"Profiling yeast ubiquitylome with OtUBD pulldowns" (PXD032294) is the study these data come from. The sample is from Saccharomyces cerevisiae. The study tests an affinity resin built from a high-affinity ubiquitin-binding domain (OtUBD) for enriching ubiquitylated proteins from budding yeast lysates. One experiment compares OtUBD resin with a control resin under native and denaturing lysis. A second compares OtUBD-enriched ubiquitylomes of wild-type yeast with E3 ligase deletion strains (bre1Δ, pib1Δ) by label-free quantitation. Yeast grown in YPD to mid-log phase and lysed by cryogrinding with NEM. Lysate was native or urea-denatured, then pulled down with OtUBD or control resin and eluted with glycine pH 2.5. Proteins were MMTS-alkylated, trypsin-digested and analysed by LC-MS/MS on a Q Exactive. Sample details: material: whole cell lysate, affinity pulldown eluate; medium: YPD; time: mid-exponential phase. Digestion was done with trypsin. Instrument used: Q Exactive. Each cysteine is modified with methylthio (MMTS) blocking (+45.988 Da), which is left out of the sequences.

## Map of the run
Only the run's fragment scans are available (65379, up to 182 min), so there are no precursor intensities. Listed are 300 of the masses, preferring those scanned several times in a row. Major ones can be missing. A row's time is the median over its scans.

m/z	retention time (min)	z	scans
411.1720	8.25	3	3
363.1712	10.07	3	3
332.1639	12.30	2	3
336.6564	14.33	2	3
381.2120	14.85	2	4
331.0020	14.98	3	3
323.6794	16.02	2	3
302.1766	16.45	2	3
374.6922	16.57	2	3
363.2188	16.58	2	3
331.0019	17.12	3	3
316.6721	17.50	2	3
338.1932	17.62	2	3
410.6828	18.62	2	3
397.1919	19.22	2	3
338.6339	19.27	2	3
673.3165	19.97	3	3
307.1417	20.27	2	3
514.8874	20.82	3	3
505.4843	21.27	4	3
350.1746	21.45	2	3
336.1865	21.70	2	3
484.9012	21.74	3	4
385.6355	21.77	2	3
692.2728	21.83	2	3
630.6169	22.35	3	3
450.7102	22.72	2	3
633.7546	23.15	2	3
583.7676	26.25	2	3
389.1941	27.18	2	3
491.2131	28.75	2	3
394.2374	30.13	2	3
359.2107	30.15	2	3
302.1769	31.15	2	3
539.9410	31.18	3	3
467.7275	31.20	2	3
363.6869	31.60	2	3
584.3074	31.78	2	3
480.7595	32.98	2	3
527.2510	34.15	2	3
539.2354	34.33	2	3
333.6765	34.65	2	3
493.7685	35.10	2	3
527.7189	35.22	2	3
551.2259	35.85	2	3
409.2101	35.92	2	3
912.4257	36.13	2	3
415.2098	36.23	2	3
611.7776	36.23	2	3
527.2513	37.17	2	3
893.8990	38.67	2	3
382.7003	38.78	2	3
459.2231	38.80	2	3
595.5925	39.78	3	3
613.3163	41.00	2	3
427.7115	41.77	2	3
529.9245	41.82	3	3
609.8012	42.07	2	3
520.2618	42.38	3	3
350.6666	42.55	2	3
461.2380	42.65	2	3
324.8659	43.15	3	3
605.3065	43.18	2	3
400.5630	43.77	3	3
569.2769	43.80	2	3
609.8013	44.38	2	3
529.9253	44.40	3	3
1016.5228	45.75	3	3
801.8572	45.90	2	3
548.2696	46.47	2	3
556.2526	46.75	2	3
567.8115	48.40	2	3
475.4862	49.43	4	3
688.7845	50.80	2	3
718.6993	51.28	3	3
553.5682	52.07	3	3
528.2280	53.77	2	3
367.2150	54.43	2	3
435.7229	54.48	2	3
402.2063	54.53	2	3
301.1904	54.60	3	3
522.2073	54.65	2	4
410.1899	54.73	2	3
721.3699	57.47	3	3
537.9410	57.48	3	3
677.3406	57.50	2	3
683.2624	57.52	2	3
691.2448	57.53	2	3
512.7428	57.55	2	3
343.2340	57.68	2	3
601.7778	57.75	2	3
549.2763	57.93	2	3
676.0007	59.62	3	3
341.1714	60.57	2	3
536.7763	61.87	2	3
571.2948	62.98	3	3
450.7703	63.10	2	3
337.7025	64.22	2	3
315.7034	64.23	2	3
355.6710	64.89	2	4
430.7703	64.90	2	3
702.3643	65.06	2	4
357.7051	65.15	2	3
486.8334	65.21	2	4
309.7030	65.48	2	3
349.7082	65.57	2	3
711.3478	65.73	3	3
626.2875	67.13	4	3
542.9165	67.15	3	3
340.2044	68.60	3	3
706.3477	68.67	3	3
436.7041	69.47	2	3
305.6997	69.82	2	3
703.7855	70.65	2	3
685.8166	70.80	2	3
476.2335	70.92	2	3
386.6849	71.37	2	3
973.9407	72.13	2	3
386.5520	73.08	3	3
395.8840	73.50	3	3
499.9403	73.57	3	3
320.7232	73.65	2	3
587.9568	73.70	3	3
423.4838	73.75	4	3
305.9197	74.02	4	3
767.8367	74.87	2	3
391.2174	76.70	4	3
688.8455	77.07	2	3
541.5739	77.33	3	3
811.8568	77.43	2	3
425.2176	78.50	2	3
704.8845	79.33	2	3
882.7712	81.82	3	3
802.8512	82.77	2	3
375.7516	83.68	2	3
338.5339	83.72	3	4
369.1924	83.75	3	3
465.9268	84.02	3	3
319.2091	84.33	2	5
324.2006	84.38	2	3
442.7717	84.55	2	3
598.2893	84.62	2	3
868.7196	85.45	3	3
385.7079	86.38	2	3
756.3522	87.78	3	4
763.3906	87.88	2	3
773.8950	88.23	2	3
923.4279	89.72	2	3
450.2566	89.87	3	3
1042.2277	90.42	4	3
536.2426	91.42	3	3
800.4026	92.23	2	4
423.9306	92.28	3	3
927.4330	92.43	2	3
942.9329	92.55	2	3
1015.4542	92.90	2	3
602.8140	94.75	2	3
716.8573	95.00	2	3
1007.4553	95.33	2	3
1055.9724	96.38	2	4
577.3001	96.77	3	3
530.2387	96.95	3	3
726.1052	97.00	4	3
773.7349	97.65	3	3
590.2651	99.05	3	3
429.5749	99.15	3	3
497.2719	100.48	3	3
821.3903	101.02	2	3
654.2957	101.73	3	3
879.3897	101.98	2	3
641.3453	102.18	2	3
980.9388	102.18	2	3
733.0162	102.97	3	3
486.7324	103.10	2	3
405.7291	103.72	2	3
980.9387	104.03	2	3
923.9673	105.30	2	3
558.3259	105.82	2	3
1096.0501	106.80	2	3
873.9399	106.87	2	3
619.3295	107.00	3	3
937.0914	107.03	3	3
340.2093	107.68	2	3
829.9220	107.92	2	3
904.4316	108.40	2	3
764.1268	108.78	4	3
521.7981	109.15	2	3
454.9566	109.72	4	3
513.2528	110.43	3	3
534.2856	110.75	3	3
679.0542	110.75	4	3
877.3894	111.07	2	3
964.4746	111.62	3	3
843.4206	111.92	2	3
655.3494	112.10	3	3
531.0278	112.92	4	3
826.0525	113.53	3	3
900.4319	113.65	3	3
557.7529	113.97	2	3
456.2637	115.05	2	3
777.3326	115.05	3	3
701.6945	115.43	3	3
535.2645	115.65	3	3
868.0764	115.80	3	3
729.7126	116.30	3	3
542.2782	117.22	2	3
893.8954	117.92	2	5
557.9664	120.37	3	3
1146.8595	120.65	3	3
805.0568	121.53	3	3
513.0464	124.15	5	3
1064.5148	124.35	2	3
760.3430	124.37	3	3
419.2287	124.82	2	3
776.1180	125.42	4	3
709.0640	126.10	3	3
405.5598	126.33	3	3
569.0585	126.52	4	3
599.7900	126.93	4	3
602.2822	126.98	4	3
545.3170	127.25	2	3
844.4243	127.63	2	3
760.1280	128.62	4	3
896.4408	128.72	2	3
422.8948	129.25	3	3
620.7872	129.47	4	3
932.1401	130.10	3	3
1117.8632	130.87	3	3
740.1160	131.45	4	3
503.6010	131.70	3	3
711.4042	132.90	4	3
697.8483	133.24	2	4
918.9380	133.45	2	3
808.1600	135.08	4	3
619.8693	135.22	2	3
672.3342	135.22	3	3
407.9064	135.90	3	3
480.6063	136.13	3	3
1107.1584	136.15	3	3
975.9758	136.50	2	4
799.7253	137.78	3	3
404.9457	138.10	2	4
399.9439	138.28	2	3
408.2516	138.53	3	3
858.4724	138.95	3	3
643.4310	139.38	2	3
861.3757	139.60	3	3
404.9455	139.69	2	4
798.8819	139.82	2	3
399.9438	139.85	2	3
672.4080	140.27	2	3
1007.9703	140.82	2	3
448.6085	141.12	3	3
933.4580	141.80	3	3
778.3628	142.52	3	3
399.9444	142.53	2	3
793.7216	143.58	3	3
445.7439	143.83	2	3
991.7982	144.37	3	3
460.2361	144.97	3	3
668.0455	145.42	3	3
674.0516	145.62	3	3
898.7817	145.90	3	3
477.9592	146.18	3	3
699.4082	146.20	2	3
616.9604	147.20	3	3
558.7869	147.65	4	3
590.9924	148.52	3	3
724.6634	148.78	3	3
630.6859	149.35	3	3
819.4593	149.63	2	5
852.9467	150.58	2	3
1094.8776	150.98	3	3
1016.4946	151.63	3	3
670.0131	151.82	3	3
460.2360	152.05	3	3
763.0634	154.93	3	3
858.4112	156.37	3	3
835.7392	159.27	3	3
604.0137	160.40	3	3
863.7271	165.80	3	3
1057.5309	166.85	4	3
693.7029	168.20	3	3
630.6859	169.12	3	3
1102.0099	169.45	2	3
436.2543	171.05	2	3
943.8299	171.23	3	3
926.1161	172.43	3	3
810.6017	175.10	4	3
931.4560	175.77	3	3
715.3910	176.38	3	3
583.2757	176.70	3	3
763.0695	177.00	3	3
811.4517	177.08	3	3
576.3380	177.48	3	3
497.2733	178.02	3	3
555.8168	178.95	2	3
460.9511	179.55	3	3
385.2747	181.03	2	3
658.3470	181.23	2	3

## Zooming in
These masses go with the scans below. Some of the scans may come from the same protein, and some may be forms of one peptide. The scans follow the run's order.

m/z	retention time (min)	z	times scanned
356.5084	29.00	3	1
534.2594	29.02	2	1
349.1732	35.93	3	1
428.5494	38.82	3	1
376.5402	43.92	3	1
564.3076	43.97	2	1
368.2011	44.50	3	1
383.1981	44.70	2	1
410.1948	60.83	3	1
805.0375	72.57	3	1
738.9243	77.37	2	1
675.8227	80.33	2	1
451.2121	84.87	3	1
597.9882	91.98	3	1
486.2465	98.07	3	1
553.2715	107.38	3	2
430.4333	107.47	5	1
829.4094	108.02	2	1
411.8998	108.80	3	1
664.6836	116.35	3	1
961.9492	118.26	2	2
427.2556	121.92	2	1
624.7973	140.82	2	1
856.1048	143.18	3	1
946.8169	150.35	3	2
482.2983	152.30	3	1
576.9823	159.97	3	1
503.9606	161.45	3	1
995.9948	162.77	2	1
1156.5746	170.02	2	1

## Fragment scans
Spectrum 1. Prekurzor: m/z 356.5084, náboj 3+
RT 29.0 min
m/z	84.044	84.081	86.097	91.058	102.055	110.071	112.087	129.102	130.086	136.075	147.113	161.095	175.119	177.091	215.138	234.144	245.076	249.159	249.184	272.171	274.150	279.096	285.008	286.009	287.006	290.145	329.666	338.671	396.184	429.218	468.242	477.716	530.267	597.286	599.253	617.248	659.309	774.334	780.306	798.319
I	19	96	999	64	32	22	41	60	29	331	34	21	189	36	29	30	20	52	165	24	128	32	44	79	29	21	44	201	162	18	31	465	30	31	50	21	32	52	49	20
Assignments: 84.04 [immonium E-H2O], 86.10 [immonium L/I], 102.06 [immonium E], 112.09 [immonium R-NH3], 136.08 [immonium Y], 175.12 [y1], 245.08 [internal DE], 249.16 [a2], 274.15 [y4(2+)], 279.10 [internal YD], 290.15 [y2], 329.67 [y5-H2O(2+)], 338.67 [y5(2+)], 396.18 [y6(2+)], 429.22 [y3-NH3], 477.72 [y7(2+)], 530.27 [y4-NH3], 659.31 [y5-NH3], 774.33 [y6-NH3]
Rank 1: IYDETRDR 99%
From: Isoleucine--tRNA ligase, cytoplasmic (ILS1, P09436)

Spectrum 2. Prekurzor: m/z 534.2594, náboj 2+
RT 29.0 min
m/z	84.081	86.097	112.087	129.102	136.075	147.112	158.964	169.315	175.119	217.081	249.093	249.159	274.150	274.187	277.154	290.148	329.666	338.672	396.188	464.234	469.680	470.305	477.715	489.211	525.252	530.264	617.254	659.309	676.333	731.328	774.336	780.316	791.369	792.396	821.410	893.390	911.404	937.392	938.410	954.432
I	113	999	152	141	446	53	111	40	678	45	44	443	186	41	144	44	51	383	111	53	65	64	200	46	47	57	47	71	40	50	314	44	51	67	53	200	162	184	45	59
Same neutral mass as scan 1, in a different charge state and at about the same time. The peaks in common include scan 1's y1, y2, y4(2+), y5(2+), y6(2+) and y7(2+).
Assignments: 86.10 [immonium L/I], 112.09 [immonium R-NH3], 136.08 [immonium Y], 175.12 [y1], 249.16 [a2], 274.15 [y4(2+)], 277.15 [b2], 290.15 [y2], 329.67 [y5-H2O(2+)], 338.67 [y5(2+)], 396.19 [y6(2+)], 477.72 [y7(2+)], 525.25 [precursor-H2O(2+)], 530.26 [y4-NH3], 659.31 [y5-NH3], 676.33 [y5], 774.34 [y6-NH3], 791.37 [y6], 893.39 [b7], 937.39 [y7-NH3], 954.43 [y7]
Rank 1: IYDETRDR 99%
From: Isoleucine--tRNA ligase, cytoplasmic (ILS1, P09436)

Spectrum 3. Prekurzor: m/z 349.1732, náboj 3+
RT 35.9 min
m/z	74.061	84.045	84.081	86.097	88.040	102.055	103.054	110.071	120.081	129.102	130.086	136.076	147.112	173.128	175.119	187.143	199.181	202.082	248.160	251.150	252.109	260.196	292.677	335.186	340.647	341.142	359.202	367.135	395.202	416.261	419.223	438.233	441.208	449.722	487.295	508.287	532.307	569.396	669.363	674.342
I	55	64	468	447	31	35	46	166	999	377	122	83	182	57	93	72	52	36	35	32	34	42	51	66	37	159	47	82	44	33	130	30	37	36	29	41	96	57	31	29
Assignments: 74.06 [y1(2+)], 84.08 [immonium K-NH3], 86.10 [immonium L/I], 88.04 [immonium D], 110.07 [immonium H], 120.08 [immonium F], 129.10 [y1-H2O], 130.09 [y1-NH3], 147.11 [y1], 248.16 [y2], 251.15 [internal HI], 252.11 [internal NH], 335.19 [y6(2+)], 367.14 [internal DNH], 419.22 [y4], 441.21 [y8-NH3(2+)], 449.72 [y8(2+)], 532.31 [y5], 669.36 [y6]
Rank 1: FDNHIGNTK 99%
From: tRNA-dihydrouridine(20) synthase [NAD(P)+] (SMM1, P53720)

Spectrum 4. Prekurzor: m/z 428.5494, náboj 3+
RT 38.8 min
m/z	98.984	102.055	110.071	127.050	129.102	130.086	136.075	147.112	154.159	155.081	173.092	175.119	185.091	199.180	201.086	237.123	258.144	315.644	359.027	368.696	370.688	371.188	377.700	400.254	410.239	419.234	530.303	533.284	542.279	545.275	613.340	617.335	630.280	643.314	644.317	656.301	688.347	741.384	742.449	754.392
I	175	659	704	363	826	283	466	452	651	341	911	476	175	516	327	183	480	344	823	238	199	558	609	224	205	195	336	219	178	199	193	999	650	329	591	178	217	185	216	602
Assignments: 102.06 [immonium E], 110.07 [immonium H], 173.09 [a2], 175.12 [y1], 201.09 [b2], 368.70 [y7-H2O(2+)], 377.70 [y7(2+)], 530.30 [y5], 542.28 [y10(2+)], 617.34 [y6], 754.39 [y7]
Rank 1: AEESIHSGNALR 90%
From: Anthranilate phosphoribosyltransferase (TRP4, P07285)

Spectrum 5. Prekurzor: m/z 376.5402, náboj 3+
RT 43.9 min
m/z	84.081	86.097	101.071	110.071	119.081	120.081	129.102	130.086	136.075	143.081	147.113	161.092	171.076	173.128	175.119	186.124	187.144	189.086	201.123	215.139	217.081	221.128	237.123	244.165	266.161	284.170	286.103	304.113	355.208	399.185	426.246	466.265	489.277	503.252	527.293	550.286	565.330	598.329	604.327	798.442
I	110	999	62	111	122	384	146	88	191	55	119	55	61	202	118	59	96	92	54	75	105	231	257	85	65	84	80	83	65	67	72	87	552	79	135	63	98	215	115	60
Assignments: 84.08 [immonium K-NH3], 86.10 [immonium L/I], 110.07 [immonium H], 129.10 [y1-H2O], 130.09 [y1-NH3], 147.11 [y1], 187.14 [a2], 215.14 [b2], 266.16 [y2-H2O], 284.17 [y2], 286.10 [internal TDS-H2O], 304.11 [internal TDS], 355.21 [y3], 399.19 [b4-H2O], 426.25 [y4], 527.29 [y5], 598.33 [y6], 798.44 [y8]
Rank 1: ITDSIATAAHK 99%
From: Uncharacterized protein YPR148C (YPR148C, Q06523)

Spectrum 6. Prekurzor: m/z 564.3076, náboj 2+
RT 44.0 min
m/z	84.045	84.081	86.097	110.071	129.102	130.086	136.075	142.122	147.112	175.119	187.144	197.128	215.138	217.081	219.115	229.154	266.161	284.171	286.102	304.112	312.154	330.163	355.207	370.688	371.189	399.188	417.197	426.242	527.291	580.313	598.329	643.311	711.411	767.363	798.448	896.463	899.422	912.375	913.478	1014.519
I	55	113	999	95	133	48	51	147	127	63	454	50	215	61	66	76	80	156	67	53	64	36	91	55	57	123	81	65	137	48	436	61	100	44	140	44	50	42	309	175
Same neutral mass as scan 5, at another charge and at about the same time. Shared peaks include scan 5's b2, y1, y2, y3, y4, y5, y6 and y8.
Assignments: 84.08 [immonium K-NH3], 86.10 [immonium L/I], 110.07 [immonium H], 129.10 [y1-H2O], 130.09 [y1-NH3], 147.11 [y1], 187.14 [a2], 197.13 [b2-H2O], 215.14 [b2], 217.08 [internal TD], 266.16 [y2-H2O], 284.17 [y2], 286.10 [internal TDS-H2O], 304.11 [internal TDS], 312.15 [b3-H2O], 330.16 [b3], 355.21 [y3], 399.19 [b4-H2O], 417.20 [b4], 426.24 [y4], 527.29 [y5], 580.31 [y6-H2O], 598.33 [y6], 711.41 [y7], 798.45 [y8], 913.48 [y9], 1014.52 [y10]
Rank 1: ITDSIATAAHK 99%
From: Uncharacterized protein YPR148C (YPR148C, Q06523)

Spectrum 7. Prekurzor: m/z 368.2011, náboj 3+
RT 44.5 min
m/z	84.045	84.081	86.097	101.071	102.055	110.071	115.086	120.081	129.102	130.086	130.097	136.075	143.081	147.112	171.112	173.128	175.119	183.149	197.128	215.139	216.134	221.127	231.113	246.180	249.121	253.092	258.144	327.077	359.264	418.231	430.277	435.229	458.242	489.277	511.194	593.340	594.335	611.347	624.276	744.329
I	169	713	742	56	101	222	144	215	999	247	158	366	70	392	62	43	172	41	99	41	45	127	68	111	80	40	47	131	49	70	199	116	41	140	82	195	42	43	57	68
Assignments: 84.05 [immonium E-H2O], 84.08 [immonium K-NH3], 86.10 [immonium L/I], 102.06 [immonium E], 110.07 [immonium H], 120.08 [immonium F], 129.10 [y1-H2O], 130.09 [y1-NH3], 147.11 [y1], 216.13 [b2], 246.18 [y2], 359.26 [y3], 435.23 [y7-H2O(2+)], 593.34 [y5-H2O], 611.35 [y5], 744.33 [b6]
Rank 1: SKEFDHIVK 99%
From: Fumarate hydratase, mitochondrial (FUM1, P08417)

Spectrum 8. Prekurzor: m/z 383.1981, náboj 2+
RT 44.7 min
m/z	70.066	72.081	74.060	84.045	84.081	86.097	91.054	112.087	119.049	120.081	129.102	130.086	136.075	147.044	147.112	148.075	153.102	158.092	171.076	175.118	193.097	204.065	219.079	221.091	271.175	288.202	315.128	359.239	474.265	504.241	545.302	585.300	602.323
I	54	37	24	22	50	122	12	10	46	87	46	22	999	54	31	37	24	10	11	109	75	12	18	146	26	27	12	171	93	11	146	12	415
Assignments: 86.10 [immonium L/I], 112.09 [immonium R-NH3], 136.08 [immonium Y], 158.09 [y1-NH3], 175.12 [y1], 193.10 [a2], 221.09 [b2], 271.18 [y2-NH3], 288.20 [y2], 315.13 [internal GADA], 359.24 [y3], 474.27 [y4], 545.30 [y5], 585.30 [y6-NH3], 602.32 [y6]
Rank 1: YGADALR 99%
From: Isoleucine--tRNA ligase, cytoplasmic (ILS1, P09436)

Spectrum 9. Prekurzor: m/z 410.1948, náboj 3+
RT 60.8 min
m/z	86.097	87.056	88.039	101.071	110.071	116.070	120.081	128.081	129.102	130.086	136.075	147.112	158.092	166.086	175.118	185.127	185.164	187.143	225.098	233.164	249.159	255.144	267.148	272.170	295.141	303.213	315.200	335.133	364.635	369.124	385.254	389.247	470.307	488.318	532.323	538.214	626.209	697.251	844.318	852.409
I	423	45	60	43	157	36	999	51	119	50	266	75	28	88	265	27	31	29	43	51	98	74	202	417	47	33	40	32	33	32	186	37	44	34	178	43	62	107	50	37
Assignments: 86.10 [immonium L/I], 87.06 [immonium N], 88.04 [immonium D], 110.07 [immonium H], 120.08 [immonium F], 158.09 [y1-NH3], 175.12 [y1], 255.14 [y2-NH3], 272.17 [y2], 385.25 [y3], 532.32 [y4], 626.21 [b6], 697.25 [b7], 844.32 [b8]
Rank 1: GSNHDDAFLPR 99%
From: Uncharacterized protein YPR148C (YPR148C, Q06523)

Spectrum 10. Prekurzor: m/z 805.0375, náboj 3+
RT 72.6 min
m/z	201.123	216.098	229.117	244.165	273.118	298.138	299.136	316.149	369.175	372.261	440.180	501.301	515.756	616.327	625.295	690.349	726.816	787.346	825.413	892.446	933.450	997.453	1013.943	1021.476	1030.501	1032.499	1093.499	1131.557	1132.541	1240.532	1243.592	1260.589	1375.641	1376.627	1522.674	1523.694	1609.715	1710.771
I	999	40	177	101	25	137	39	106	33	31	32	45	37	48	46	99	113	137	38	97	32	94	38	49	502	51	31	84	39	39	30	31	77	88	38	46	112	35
Assignments: 201.12 [a2], 216.10 [internal NT], 229.12 [b2], 244.17 [y2], 273.12 [internal SAN], 298.14 [b3-H2O], 316.15 [b3], 369.18 [b4-H2O], 372.26 [y3], 501.30 [y4], 515.76 [y9(2+)], 616.33 [y5], 787.35 [b8-NH3], 933.45 [y8], 1013.94 [y18(2+)], 1030.50 [y9], 1131.56 [y10], 1260.59 [y11], 1522.67 [y13], 1609.72 [y14], 1710.77 [y15]
Rank 1: DISANTTTSFDETPSTEDEKPK 99%
From: Uncharacterized protein YPR148C (YPR148C, Q06523)

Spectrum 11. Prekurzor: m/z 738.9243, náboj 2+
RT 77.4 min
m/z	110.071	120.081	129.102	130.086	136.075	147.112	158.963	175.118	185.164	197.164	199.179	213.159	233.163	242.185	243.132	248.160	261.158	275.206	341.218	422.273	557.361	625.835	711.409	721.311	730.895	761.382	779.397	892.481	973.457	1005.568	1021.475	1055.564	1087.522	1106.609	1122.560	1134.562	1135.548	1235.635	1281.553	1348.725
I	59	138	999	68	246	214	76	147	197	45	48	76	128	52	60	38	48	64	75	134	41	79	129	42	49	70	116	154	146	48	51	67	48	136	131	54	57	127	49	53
Assignments: 120.08 [immonium F], 129.10 [y1-H2O], 130.09 [y1-NH3], 147.11 [y1], 242.19 [b2], 275.21 [y2], 341.22 [internal LIN], 422.27 [y3], 761.38 [y6-H2O], 779.40 [y6], 892.48 [y7], 1005.57 [y8], 1055.56 [b9], 1106.61 [y9], 1348.73 [y11]
Rank 1: KLETLINQDFKK 99%
From: Uncharacterized protein YPR148C (YPR148C, Q06523)

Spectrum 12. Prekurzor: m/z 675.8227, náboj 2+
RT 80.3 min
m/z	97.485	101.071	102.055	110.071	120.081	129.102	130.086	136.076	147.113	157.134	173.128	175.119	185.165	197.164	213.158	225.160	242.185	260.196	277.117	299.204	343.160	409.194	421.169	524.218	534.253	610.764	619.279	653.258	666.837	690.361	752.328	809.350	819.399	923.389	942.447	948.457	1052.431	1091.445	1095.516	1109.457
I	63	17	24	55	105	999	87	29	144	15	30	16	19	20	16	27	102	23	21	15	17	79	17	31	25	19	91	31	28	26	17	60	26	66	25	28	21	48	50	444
Assignments: 102.06 [immonium E], 129.10 [y1-H2O], 130.09 [y1-NH3], 147.11 [y1], 225.16 [b2-NH3], 242.19 [b2], 260.20 [y2], 299.20 [b3], 409.19 [y3], 524.22 [y4], 610.76 [y11-NH3(2+)], 619.28 [y11(2+)], 653.26 [y5], 752.33 [y6], 809.35 [y7], 923.39 [y8], 942.45 [b9], 1052.43 [y9], 1091.45 [b10], 1109.46 [y10]
Rank 1: LKGENGVEDCLK 99%
From: Isoleucine--tRNA ligase, cytoplasmic (ILS1, P09436)

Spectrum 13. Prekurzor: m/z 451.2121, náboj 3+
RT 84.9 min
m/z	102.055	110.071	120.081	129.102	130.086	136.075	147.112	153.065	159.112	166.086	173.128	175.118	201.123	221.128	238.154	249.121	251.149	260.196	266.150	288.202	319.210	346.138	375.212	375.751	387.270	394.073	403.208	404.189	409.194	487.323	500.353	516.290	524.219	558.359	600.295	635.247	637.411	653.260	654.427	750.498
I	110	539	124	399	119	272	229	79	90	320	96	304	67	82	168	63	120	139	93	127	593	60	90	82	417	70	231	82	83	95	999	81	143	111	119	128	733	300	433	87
Against scan 12, this peptide measures about 0.98 Da heavier. Recurring here: that scan's y1, y2, y3, y4 and y5.
Assignments: 102.06 [immonium E], 129.10 [y1-H2O], 130.09 [y1-NH3], 147.11 [y1], 260.20 [y2], 409.19 [y3], 524.22 [y4], 600.30 [b6], 635.25 [y5-H2O], 653.26 [y5]
Rank 1: LKGEN(+0.98)GVEDCLK 80%
From: Isoleucine--tRNA ligase, cytoplasmic (ILS1, P09436), if the peptide is right

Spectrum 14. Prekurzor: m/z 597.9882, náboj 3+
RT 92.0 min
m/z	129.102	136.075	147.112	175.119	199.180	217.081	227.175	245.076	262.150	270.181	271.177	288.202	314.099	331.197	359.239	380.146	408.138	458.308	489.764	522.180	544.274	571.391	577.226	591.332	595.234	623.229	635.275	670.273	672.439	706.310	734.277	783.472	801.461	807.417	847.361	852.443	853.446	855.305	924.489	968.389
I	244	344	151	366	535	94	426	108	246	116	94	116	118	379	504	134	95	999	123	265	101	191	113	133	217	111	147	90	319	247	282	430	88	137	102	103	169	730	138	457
Assignments: 129.10 [y1-H2O], 136.08 [immonium Y], 147.11 [y1], 331.20 [y3], 544.27 [b5], 807.42 [y7]
Rank 1: KENTALQTVDYVVPSK 90%
From: tRNA-dihydrouridine(20) synthase [NAD(P)+] (SMM1, P53720)

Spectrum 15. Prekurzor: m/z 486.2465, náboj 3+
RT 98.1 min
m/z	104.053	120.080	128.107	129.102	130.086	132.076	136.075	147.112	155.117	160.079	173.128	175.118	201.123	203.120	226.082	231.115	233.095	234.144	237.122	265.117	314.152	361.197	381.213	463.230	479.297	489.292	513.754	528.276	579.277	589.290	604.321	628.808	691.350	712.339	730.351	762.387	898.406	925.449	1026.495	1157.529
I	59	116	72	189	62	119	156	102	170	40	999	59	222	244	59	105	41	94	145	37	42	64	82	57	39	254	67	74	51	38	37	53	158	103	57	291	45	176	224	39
Assignments: 104.05 [immonium M], 129.10 [y1-H2O], 130.09 [y1-NH3], 136.08 [immonium Y], 147.11 [y1], 173.13 [a2], 201.12 [b2], 203.12 [internal VM-CO], 231.12 [internal VM], 233.10 [internal MT], 237.12 [internal TY-CO], 265.12 [internal TY], 463.23 [y7(2+)], 489.29 [y3], 513.75 [y8(2+)], 579.28 [y9(2+)], 604.32 [y4], 628.81 [y10(2+)], 691.35 [y5], 762.39 [y6], 925.45 [y7], 1026.50 [y8], 1157.53 [y9]
Rank 1: SIVMTYASDWRK 99%
From: Isoleucine--tRNA ligase, cytoplasmic (ILS1, P09436)

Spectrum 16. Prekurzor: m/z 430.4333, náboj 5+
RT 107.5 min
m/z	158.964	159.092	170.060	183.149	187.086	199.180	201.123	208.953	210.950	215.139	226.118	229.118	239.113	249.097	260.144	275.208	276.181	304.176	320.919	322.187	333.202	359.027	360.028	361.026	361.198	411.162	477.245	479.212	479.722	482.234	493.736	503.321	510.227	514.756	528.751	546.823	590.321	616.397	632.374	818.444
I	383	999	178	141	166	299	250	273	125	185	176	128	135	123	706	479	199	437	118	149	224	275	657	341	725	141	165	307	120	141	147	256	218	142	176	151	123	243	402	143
Assignments: 159.09 [immonium W], 275.21 [y2], 276.18 [a2], 304.18 [b2], 333.20 [a3], 361.20 [b3], 411.16 [internal DTHG], 477.25 [internal PIEH], 479.21 [b8(2+)], 503.32 [y4], 528.75 [b9(2+)], 546.82 [y9(2+)], 616.40 [y5]
Rank 1: RFGWDTHGVPIEHIIDKK 90%
From: Isoleucine--tRNA ligase, cytoplasmic (ILS1, P09436)

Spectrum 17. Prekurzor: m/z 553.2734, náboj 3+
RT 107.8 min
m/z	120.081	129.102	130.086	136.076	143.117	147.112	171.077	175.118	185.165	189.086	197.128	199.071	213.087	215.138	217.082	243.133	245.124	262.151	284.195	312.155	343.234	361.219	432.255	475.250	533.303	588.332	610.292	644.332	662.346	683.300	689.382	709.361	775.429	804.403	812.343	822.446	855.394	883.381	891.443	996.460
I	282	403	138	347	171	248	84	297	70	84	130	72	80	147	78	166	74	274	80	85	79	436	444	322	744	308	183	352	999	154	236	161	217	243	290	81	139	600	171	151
Assignments: 120.08 [immonium F], 136.08 [immonium Y], 175.12 [y1], 215.14 [internal IE-CO], 243.13 [internal IE], 245.12 [y2-NH3], 262.15 [y2], 361.22 [y3], 432.26 [y4], 533.30 [y5], 644.33 [y6-H2O], 662.35 [y6], 683.30 [b5], 775.43 [y7], 812.34 [b6], 883.38 [b7], 996.46 [b8]
Rank 1: KEYFDEAIETAVSR 99%
From: Isoleucine--tRNA ligase, cytoplasmic (ILS1, P09436)

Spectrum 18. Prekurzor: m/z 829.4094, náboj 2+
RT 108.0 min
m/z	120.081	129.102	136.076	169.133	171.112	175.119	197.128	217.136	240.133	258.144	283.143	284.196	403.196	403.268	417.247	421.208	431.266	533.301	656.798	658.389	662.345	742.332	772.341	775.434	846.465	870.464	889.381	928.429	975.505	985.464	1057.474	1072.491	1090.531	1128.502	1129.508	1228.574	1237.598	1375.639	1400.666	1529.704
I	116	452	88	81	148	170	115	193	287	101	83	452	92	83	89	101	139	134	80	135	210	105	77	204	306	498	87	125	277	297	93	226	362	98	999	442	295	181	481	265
The same neutral mass as scan 17, at another charge and at about the same time. Shared peaks include that scan's y1, y5, y6 and y7.
Assignments: 120.08 [immonium F], 136.08 [immonium Y], 175.12 [y1], 240.13 [b2-H2O], 258.14 [b2], 403.20 [b3-H2O], 421.21 [b3], 533.30 [y5], 662.35 [y6], 775.43 [y7], 846.47 [y8], 975.51 [y9], 1090.53 [y10], 1237.60 [y11], 1400.67 [y12], 1529.70 [y13]
Rank 1: KEYFDEAIETAVSR 99%
From: Isoleucine--tRNA ligase, cytoplasmic (ILS1, P09436)

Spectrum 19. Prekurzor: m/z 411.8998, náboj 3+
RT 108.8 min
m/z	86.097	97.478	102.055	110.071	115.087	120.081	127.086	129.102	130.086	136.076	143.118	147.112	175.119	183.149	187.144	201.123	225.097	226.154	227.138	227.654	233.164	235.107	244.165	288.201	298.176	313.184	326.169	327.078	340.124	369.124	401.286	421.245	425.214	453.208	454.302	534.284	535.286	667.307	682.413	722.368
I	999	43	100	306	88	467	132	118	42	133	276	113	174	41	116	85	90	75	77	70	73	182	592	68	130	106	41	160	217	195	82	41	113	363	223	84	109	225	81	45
Assignments: 86.10 [immonium L/I], 110.07 [immonium H], 129.10 [y1-H2O], 130.09 [y1-NH3], 147.11 [y1], 225.10 [b2], 226.15 [y2-H2O], 227.14 [y2-NH3], 227.65 [y4(2+)], 244.17 [y2], 326.17 [internal DLP], 340.12 [b3], 425.21 [a4], 453.21 [b4], 454.30 [y4], 535.29 [b10-H2O(2+)], 667.31 [b6], 682.41 [y6]
Rank 1: HSDLVDLPLPK 99%
From: Anthranilate phosphoribosyltransferase (TRP4, P07285)

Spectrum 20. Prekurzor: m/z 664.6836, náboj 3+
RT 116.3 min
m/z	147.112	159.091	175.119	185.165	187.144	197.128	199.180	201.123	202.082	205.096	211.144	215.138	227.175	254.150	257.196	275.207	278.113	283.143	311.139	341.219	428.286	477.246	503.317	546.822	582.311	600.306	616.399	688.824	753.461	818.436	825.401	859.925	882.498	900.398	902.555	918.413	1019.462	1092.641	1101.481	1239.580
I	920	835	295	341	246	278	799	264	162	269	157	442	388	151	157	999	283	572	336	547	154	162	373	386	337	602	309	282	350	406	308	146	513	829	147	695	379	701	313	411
Relative to scan 16, the neutral mass is about 156.10 Da lighter. Recurring here: that scan's y2, y4, y5 and y9(2+). Shifted by that mass: scan 16's b3 to 205.10 (b2 here).
Assignments: 147.11 [y1], 159.09 [immonium W], 197.13 [internal VP], 199.18 [internal II-CO], 205.10 [b2], 211.14 [internal PI], 227.18 [internal II], 254.15 [internal GVP], 257.20 [y2-H2O], 275.21 [y2], 477.25 [internal PIEH], 503.32 [y4], 546.82 [y9(2+)], 616.40 [y5], 688.82 [b12(2+)], 753.46 [y6], 882.50 [y7], 900.40 [b8], 1092.64 [y9], 1239.58 [b11]
Rank 1: FGWDTHGVPIEHIIDKK 99%
From: Isoleucine--tRNA ligase, cytoplasmic (ILS1, P09436)

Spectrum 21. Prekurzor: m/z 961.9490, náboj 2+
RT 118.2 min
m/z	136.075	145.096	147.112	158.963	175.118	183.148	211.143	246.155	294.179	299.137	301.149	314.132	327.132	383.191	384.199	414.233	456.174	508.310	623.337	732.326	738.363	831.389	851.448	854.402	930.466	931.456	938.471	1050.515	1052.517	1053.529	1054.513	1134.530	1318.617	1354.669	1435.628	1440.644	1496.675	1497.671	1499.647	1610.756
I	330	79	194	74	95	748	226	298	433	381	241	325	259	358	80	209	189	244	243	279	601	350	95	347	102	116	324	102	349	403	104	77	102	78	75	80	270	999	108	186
Assignments: 147.11 [y1], 294.18 [y2], 314.13 [b3], 383.19 [internal DPIG], 508.31 [y4], 623.34 [y5], 738.36 [y6], 851.45 [y7], 938.47 [y8], 1496.68 [y13]
Rank 1: TDPIGDEEQSIN(+0.98)DTIFK 99%
From: Isoleucine--tRNA ligase, cytoplasmic (ILS1, P09436)

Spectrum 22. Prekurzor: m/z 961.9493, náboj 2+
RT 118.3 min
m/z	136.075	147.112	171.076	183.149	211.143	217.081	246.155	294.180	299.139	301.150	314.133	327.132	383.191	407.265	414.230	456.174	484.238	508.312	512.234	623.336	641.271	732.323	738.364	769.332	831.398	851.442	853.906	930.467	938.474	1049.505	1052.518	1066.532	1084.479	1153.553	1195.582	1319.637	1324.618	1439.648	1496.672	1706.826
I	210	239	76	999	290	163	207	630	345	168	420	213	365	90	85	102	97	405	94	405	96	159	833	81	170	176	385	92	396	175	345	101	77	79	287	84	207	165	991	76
The same precursor as scan 21 and at about the same time. Recurring here: that scan's y1, y2, y4, y5, y6, y7, y8 and y13.
Assignments: 147.11 [y1], 183.15 [internal PI-CO], 211.14 [internal PI], 217.08 [b2], 294.18 [y2], 314.13 [b3], 383.19 [internal DPIG], 407.27 [y3], 484.24 [b5], 508.31 [y4], 512.23 [internal PIGDE], 623.34 [y5], 641.27 [internal PIGDEE], 738.36 [y6], 851.44 [y7], 853.91 [y15(2+)], 938.47 [y8], 1049.51 [y9-NH3], 1066.53 [y9], 1195.58 [y10], 1324.62 [y11], 1439.65 [y12], 1496.67 [y13], 1706.83 [y15]
Rank 1: TDPIGDEEQSIN(+0.98)DTIFK 99%
From: Isoleucine--tRNA ligase, cytoplasmic (ILS1, P09436)

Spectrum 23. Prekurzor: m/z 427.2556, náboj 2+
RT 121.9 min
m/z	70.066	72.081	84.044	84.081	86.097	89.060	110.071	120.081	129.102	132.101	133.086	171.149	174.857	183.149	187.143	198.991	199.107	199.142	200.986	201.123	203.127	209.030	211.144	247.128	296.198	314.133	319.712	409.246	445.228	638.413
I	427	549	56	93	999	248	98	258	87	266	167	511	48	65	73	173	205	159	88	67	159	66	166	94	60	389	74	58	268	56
Assignments: 70.07 [immonium P], 72.08 [immonium V], 86.10 [immonium L/I], 132.10 [y1], 171.15 [a2], 183.15 [internal PL-CO], 199.11 [internal PT], 199.14 [b2], 211.14 [internal PL], 247.13 [y2], 296.20 [b3], 314.13 [internal PTD], 409.25 [internal PLPT], 445.23 [y4]
Rank 1: VVPLPTDI 98%
From: tRNA-dihydrouridine(20) synthase [NAD(P)+] (SMM1, P53720)

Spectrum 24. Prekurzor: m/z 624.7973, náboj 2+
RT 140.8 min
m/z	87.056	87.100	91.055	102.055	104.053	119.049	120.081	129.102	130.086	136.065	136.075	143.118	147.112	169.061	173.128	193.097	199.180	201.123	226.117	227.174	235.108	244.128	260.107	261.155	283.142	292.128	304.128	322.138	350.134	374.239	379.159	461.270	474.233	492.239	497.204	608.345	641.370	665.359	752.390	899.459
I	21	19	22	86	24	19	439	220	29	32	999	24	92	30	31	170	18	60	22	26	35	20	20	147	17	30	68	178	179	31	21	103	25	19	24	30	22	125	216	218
Assignments: 87.06 [immonium N], 102.06 [a1], 120.08 [immonium F], 129.10 [y1-H2O], 130.09 [y1-NH3], 136.08 [immonium Y], 147.11 [y1], 169.06 [b2-H2O], 173.13 [internal SL-CO], 201.12 [internal SL], 235.11 [internal FS], 244.13 [y2-NH3], 261.16 [y2], 292.13 [internal FSG], 322.14 [a3], 350.13 [b3], 374.24 [y3], 379.16 [internal SGFS], 461.27 [y4], 497.20 [b4], 608.35 [y5], 665.36 [y6], 752.39 [y7], 899.46 [y8]
Rank 1: (+42.01)-SGYFSGFSLNK 99%
From: Uncharacterized protein YPR148C (YPR148C, Q06523)

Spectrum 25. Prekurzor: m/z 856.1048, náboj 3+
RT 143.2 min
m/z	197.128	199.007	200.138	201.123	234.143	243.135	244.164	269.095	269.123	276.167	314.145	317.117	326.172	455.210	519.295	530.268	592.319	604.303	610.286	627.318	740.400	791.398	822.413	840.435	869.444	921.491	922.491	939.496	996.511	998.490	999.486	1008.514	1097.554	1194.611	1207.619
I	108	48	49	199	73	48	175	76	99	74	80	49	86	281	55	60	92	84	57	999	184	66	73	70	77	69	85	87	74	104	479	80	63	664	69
Assignments: 197.13 [internal PV], 200.14 [a2], 201.12 [internal TV], 243.14 [internal EI], 269.12 [internal GPN], 326.17 [internal PVE], 455.21 [internal PVEE], 530.27 [y5], 592.32 [b5], 604.30 [b11-H2O(2+)], 610.29 [y6-NH3], 627.32 [y6], 740.40 [y7], 822.41 [b7-H2O], 840.44 [b7], 869.44 [y8], 921.49 [b8-H2O], 922.49 [b8-NH3], 939.50 [b8], 996.51 [b9], 998.49 [y9], 1097.55 [y10], 1194.61 [y11], 1207.62 [b11-H2O]
Rank 1: NINHLFTVGQTFPVEEIPGPNSR 99%
From: Transcription initiation factor TFIID subunit 1 (TAF1, P46677)

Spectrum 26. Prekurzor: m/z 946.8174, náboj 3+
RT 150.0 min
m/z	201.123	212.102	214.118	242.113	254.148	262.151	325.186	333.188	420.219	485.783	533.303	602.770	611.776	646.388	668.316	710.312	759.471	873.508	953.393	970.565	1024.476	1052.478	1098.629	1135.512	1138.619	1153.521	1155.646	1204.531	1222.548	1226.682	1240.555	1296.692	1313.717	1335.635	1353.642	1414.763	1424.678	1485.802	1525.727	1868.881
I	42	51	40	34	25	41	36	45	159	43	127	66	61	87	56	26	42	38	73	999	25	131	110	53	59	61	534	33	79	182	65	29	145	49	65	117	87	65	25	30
Assignments: nothing assigned
Rank 1: no reliable match

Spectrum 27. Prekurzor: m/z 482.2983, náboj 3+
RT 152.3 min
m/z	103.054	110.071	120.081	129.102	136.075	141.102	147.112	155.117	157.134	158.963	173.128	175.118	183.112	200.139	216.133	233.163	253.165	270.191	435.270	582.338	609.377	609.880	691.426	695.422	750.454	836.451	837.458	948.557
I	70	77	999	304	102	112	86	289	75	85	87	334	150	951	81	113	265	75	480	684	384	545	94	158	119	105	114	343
Assignments: 120.08 [immonium F], 175.12 [y1], 200.14 [a2], 270.19 [y2-H2O], 435.27 [y3], 582.34 [y4], 609.38 [y10(2+)], 609.88 [y10(2+) isotope], 695.42 [y5], 750.45 [b7], 948.56 [y8]
Rank 1: NIIRPGVLFFIR 99%
From: ERAD-associated E3 ubiquitin-protein ligase DOA10 (SSM4, P40318)

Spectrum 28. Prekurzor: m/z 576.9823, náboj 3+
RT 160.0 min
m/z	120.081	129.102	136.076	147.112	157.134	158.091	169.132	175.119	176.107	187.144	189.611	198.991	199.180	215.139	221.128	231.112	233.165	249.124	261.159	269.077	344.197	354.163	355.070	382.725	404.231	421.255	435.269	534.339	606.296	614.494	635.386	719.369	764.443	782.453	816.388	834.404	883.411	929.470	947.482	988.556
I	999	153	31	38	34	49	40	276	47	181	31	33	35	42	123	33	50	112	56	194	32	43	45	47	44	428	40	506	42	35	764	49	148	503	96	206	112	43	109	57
Assignments: 120.08 [immonium F], 158.09 [y1-NH3], 175.12 [y1], 187.14 [internal TL-CO], 215.14 [internal TL], 221.13 [internal FT-CO], 231.11 [internal FT-H2O], 233.17 [internal LF-CO], 249.12 [internal FT], 261.16 [internal LF], 382.73 [y6-H2O(2+)], 404.23 [y3-NH3], 421.26 [y3], 534.34 [y4], 635.39 [y5], 719.37 [b13-H2O(2+)], 764.44 [y6-H2O], 782.45 [y6], 816.39 [b8-H2O], 834.40 [b8], 929.47 [b9-H2O], 947.48 [b9]
Rank 1: LDKFTDGGLFTLFVR 90%
From: Cytochrome b-c1 complex subunit 2, mitochondrial (QCR2, P07257)

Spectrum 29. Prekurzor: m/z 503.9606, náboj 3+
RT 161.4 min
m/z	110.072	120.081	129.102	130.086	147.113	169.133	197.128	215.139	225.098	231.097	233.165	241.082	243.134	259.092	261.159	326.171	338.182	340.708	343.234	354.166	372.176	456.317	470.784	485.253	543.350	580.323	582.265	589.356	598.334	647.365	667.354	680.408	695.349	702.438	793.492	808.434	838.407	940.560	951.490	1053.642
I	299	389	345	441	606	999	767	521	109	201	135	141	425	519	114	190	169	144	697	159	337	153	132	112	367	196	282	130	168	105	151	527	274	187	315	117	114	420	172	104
Assignments: 120.08 [immonium F], 129.10 [y1-H2O], 130.09 [y1-NH3], 147.11 [y1], 580.32 [internal RYFI], 582.27 [b4], 589.36 [y5], 667.35 [a5], 695.35 [b5], 702.44 [y6], 808.43 [b6]
Rank 1: DRYFILLESLIK 90%
From: Isoleucine--tRNA ligase, cytoplasmic (ILS1, P09436)

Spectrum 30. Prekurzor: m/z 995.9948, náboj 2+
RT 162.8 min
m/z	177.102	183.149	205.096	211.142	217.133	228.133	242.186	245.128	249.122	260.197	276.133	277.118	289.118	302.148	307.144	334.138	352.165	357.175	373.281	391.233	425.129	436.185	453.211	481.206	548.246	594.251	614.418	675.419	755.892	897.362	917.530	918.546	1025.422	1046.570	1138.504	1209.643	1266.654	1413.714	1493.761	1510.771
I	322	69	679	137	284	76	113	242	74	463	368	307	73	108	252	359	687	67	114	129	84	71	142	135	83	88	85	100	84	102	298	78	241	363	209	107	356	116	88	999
Assignments: 177.10 [a2], 205.10 [b2], 217.13 [internal PF-CO], 242.19 [y2-H2O], 245.13 [internal PF], 249.12 [internal FE-CO], 260.20 [y2], 277.12 [internal FE], 302.15 [internal PFG], 334.14 [internal GFE], 352.17 [b3], 357.18 [internal DQI], 373.28 [y3], 453.21 [a4], 481.21 [b4], 594.25 [internal PFGYE], 614.42 [y5], 755.89 [y13(2+)], 917.53 [y8], 1046.57 [y9], 1209.64 [y10], 1266.65 [y11], 1413.71 [y12], 1493.76 [y13-NH3], 1510.77 [y13]
Rank 1: FGFEPFGYESTDQILKL 99%
From: NAD(P)H-hydrate epimerase (NNR1, P40165)

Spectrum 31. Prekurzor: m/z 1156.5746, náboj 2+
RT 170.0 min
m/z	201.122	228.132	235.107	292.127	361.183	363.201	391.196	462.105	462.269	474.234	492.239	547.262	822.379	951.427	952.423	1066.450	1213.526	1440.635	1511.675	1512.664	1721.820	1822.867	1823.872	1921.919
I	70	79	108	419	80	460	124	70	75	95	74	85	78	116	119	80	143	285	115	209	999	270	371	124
Assignments: 201.12 [internal VT], 228.13 [internal NL], 235.11 [b2], 292.13 [b3], 361.18 [y3], 363.20 [a4], 391.20 [b4], 547.26 [y4], 822.38 [y6], 951.43 [y7], 952.42 [y7 isotope], 1066.45 [y8], 1213.53 [y9], 1440.64 [y11], 1511.68 [y12], 1721.82 [y14], 1822.87 [y15], 1823.87 [y15 isotope], 1921.92 [y16]
Rank 1: YAGVVTPLANLFDEFQWGER 99%
From: Putative magnesium-dependent phosphatase YER134C (YER134C, P40081)

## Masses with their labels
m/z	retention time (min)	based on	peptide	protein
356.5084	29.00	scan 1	IYDETRDR	ILS1
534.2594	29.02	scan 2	IYDETRDR	ILS1
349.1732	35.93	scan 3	FDNHIGNTK	SMM1
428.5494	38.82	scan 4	AEESIHSGNALR	TRP4
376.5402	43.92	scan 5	ITDSIATAAHK	YPR148C
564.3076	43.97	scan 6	ITDSIATAAHK	YPR148C
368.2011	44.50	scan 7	SKEFDHIVK	FUM1
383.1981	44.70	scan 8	YGADALR	ILS1
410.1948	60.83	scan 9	GSNHDDAFLPR	YPR148C
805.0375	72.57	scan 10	DISANTTTSFDETPSTEDEKPK	YPR148C
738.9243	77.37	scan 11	KLETLINQDFKK	YPR148C
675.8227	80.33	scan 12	LKGENGVEDCLK	ILS1
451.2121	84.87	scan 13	LKGEN(+0.98)GVEDCLK (uncertain)	ILS1, if the peptide is right
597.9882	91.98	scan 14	KENTALQTVDYVVPSK	SMM1
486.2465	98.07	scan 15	SIVMTYASDWRK	ILS1
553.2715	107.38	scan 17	KEYFDEAIETAVSR	ILS1
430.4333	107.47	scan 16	RFGWDTHGVPIEHIIDKK	ILS1
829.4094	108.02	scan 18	KEYFDEAIETAVSR	ILS1
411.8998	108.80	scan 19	HSDLVDLPLPK	TRP4
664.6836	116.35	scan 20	FGWDTHGVPIEHIIDKK	ILS1
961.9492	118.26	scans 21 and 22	TDPIGDEEQSIN(+0.98)DTIFK	ILS1
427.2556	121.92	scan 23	VVPLPTDI	SMM1
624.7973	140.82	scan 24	(+42.01)-SGYFSGFSLNK	YPR148C
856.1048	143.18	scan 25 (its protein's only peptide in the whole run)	NINHLFTVGQTFPVEEIPGPNSR	TAF1 (rests on one peptide)
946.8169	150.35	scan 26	no label	-
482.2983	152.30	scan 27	NIIRPGVLFFIR	SSM4
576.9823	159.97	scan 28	LDKFTDGGLFTLFVR	QCR2
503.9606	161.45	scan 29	DRYFILLESLIK	ILS1
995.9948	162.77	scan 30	FGFEPFGYESTDQILKL	NNR1
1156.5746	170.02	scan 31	YAGVVTPLANLFDEFQWGER	YER134C

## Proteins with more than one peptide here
- Scans 1, 2, 8, 12, 15, 16, 17, 18, 20, 21, 22 and 29: 9 peptides of Isoleucine--tRNA ligase, cytoplasmic (ILS1, P09436). These scans cover residues 81-98, 121-132, 246-263, 620-626, 742-753, 813-826 and 1050-1066 of its 1072 residues. Scan 13 may belong here too.
- Scans 3, 14 and 23: 3 peptides of tRNA-dihydrouridine(20) synthase [NAD(P)+] (SMM1, P53720). These scans cover residues 49-64, 286-294 and 377-384 of its 384 residues.
- Scans 4 and 19: 2 peptides of Anthranilate phosphoribosyltransferase (TRP4, P07285). These scans cover residues 82-92 and 357-368 of its 380 residues.
- Scans 5, 6, 9, 10, 11 and 24: 5 peptides of Uncharacterized protein YPR148C (YPR148C, Q06523). These scans cover residues 2-23, 136-146, 246-257 and 306-327 of its 435 residues.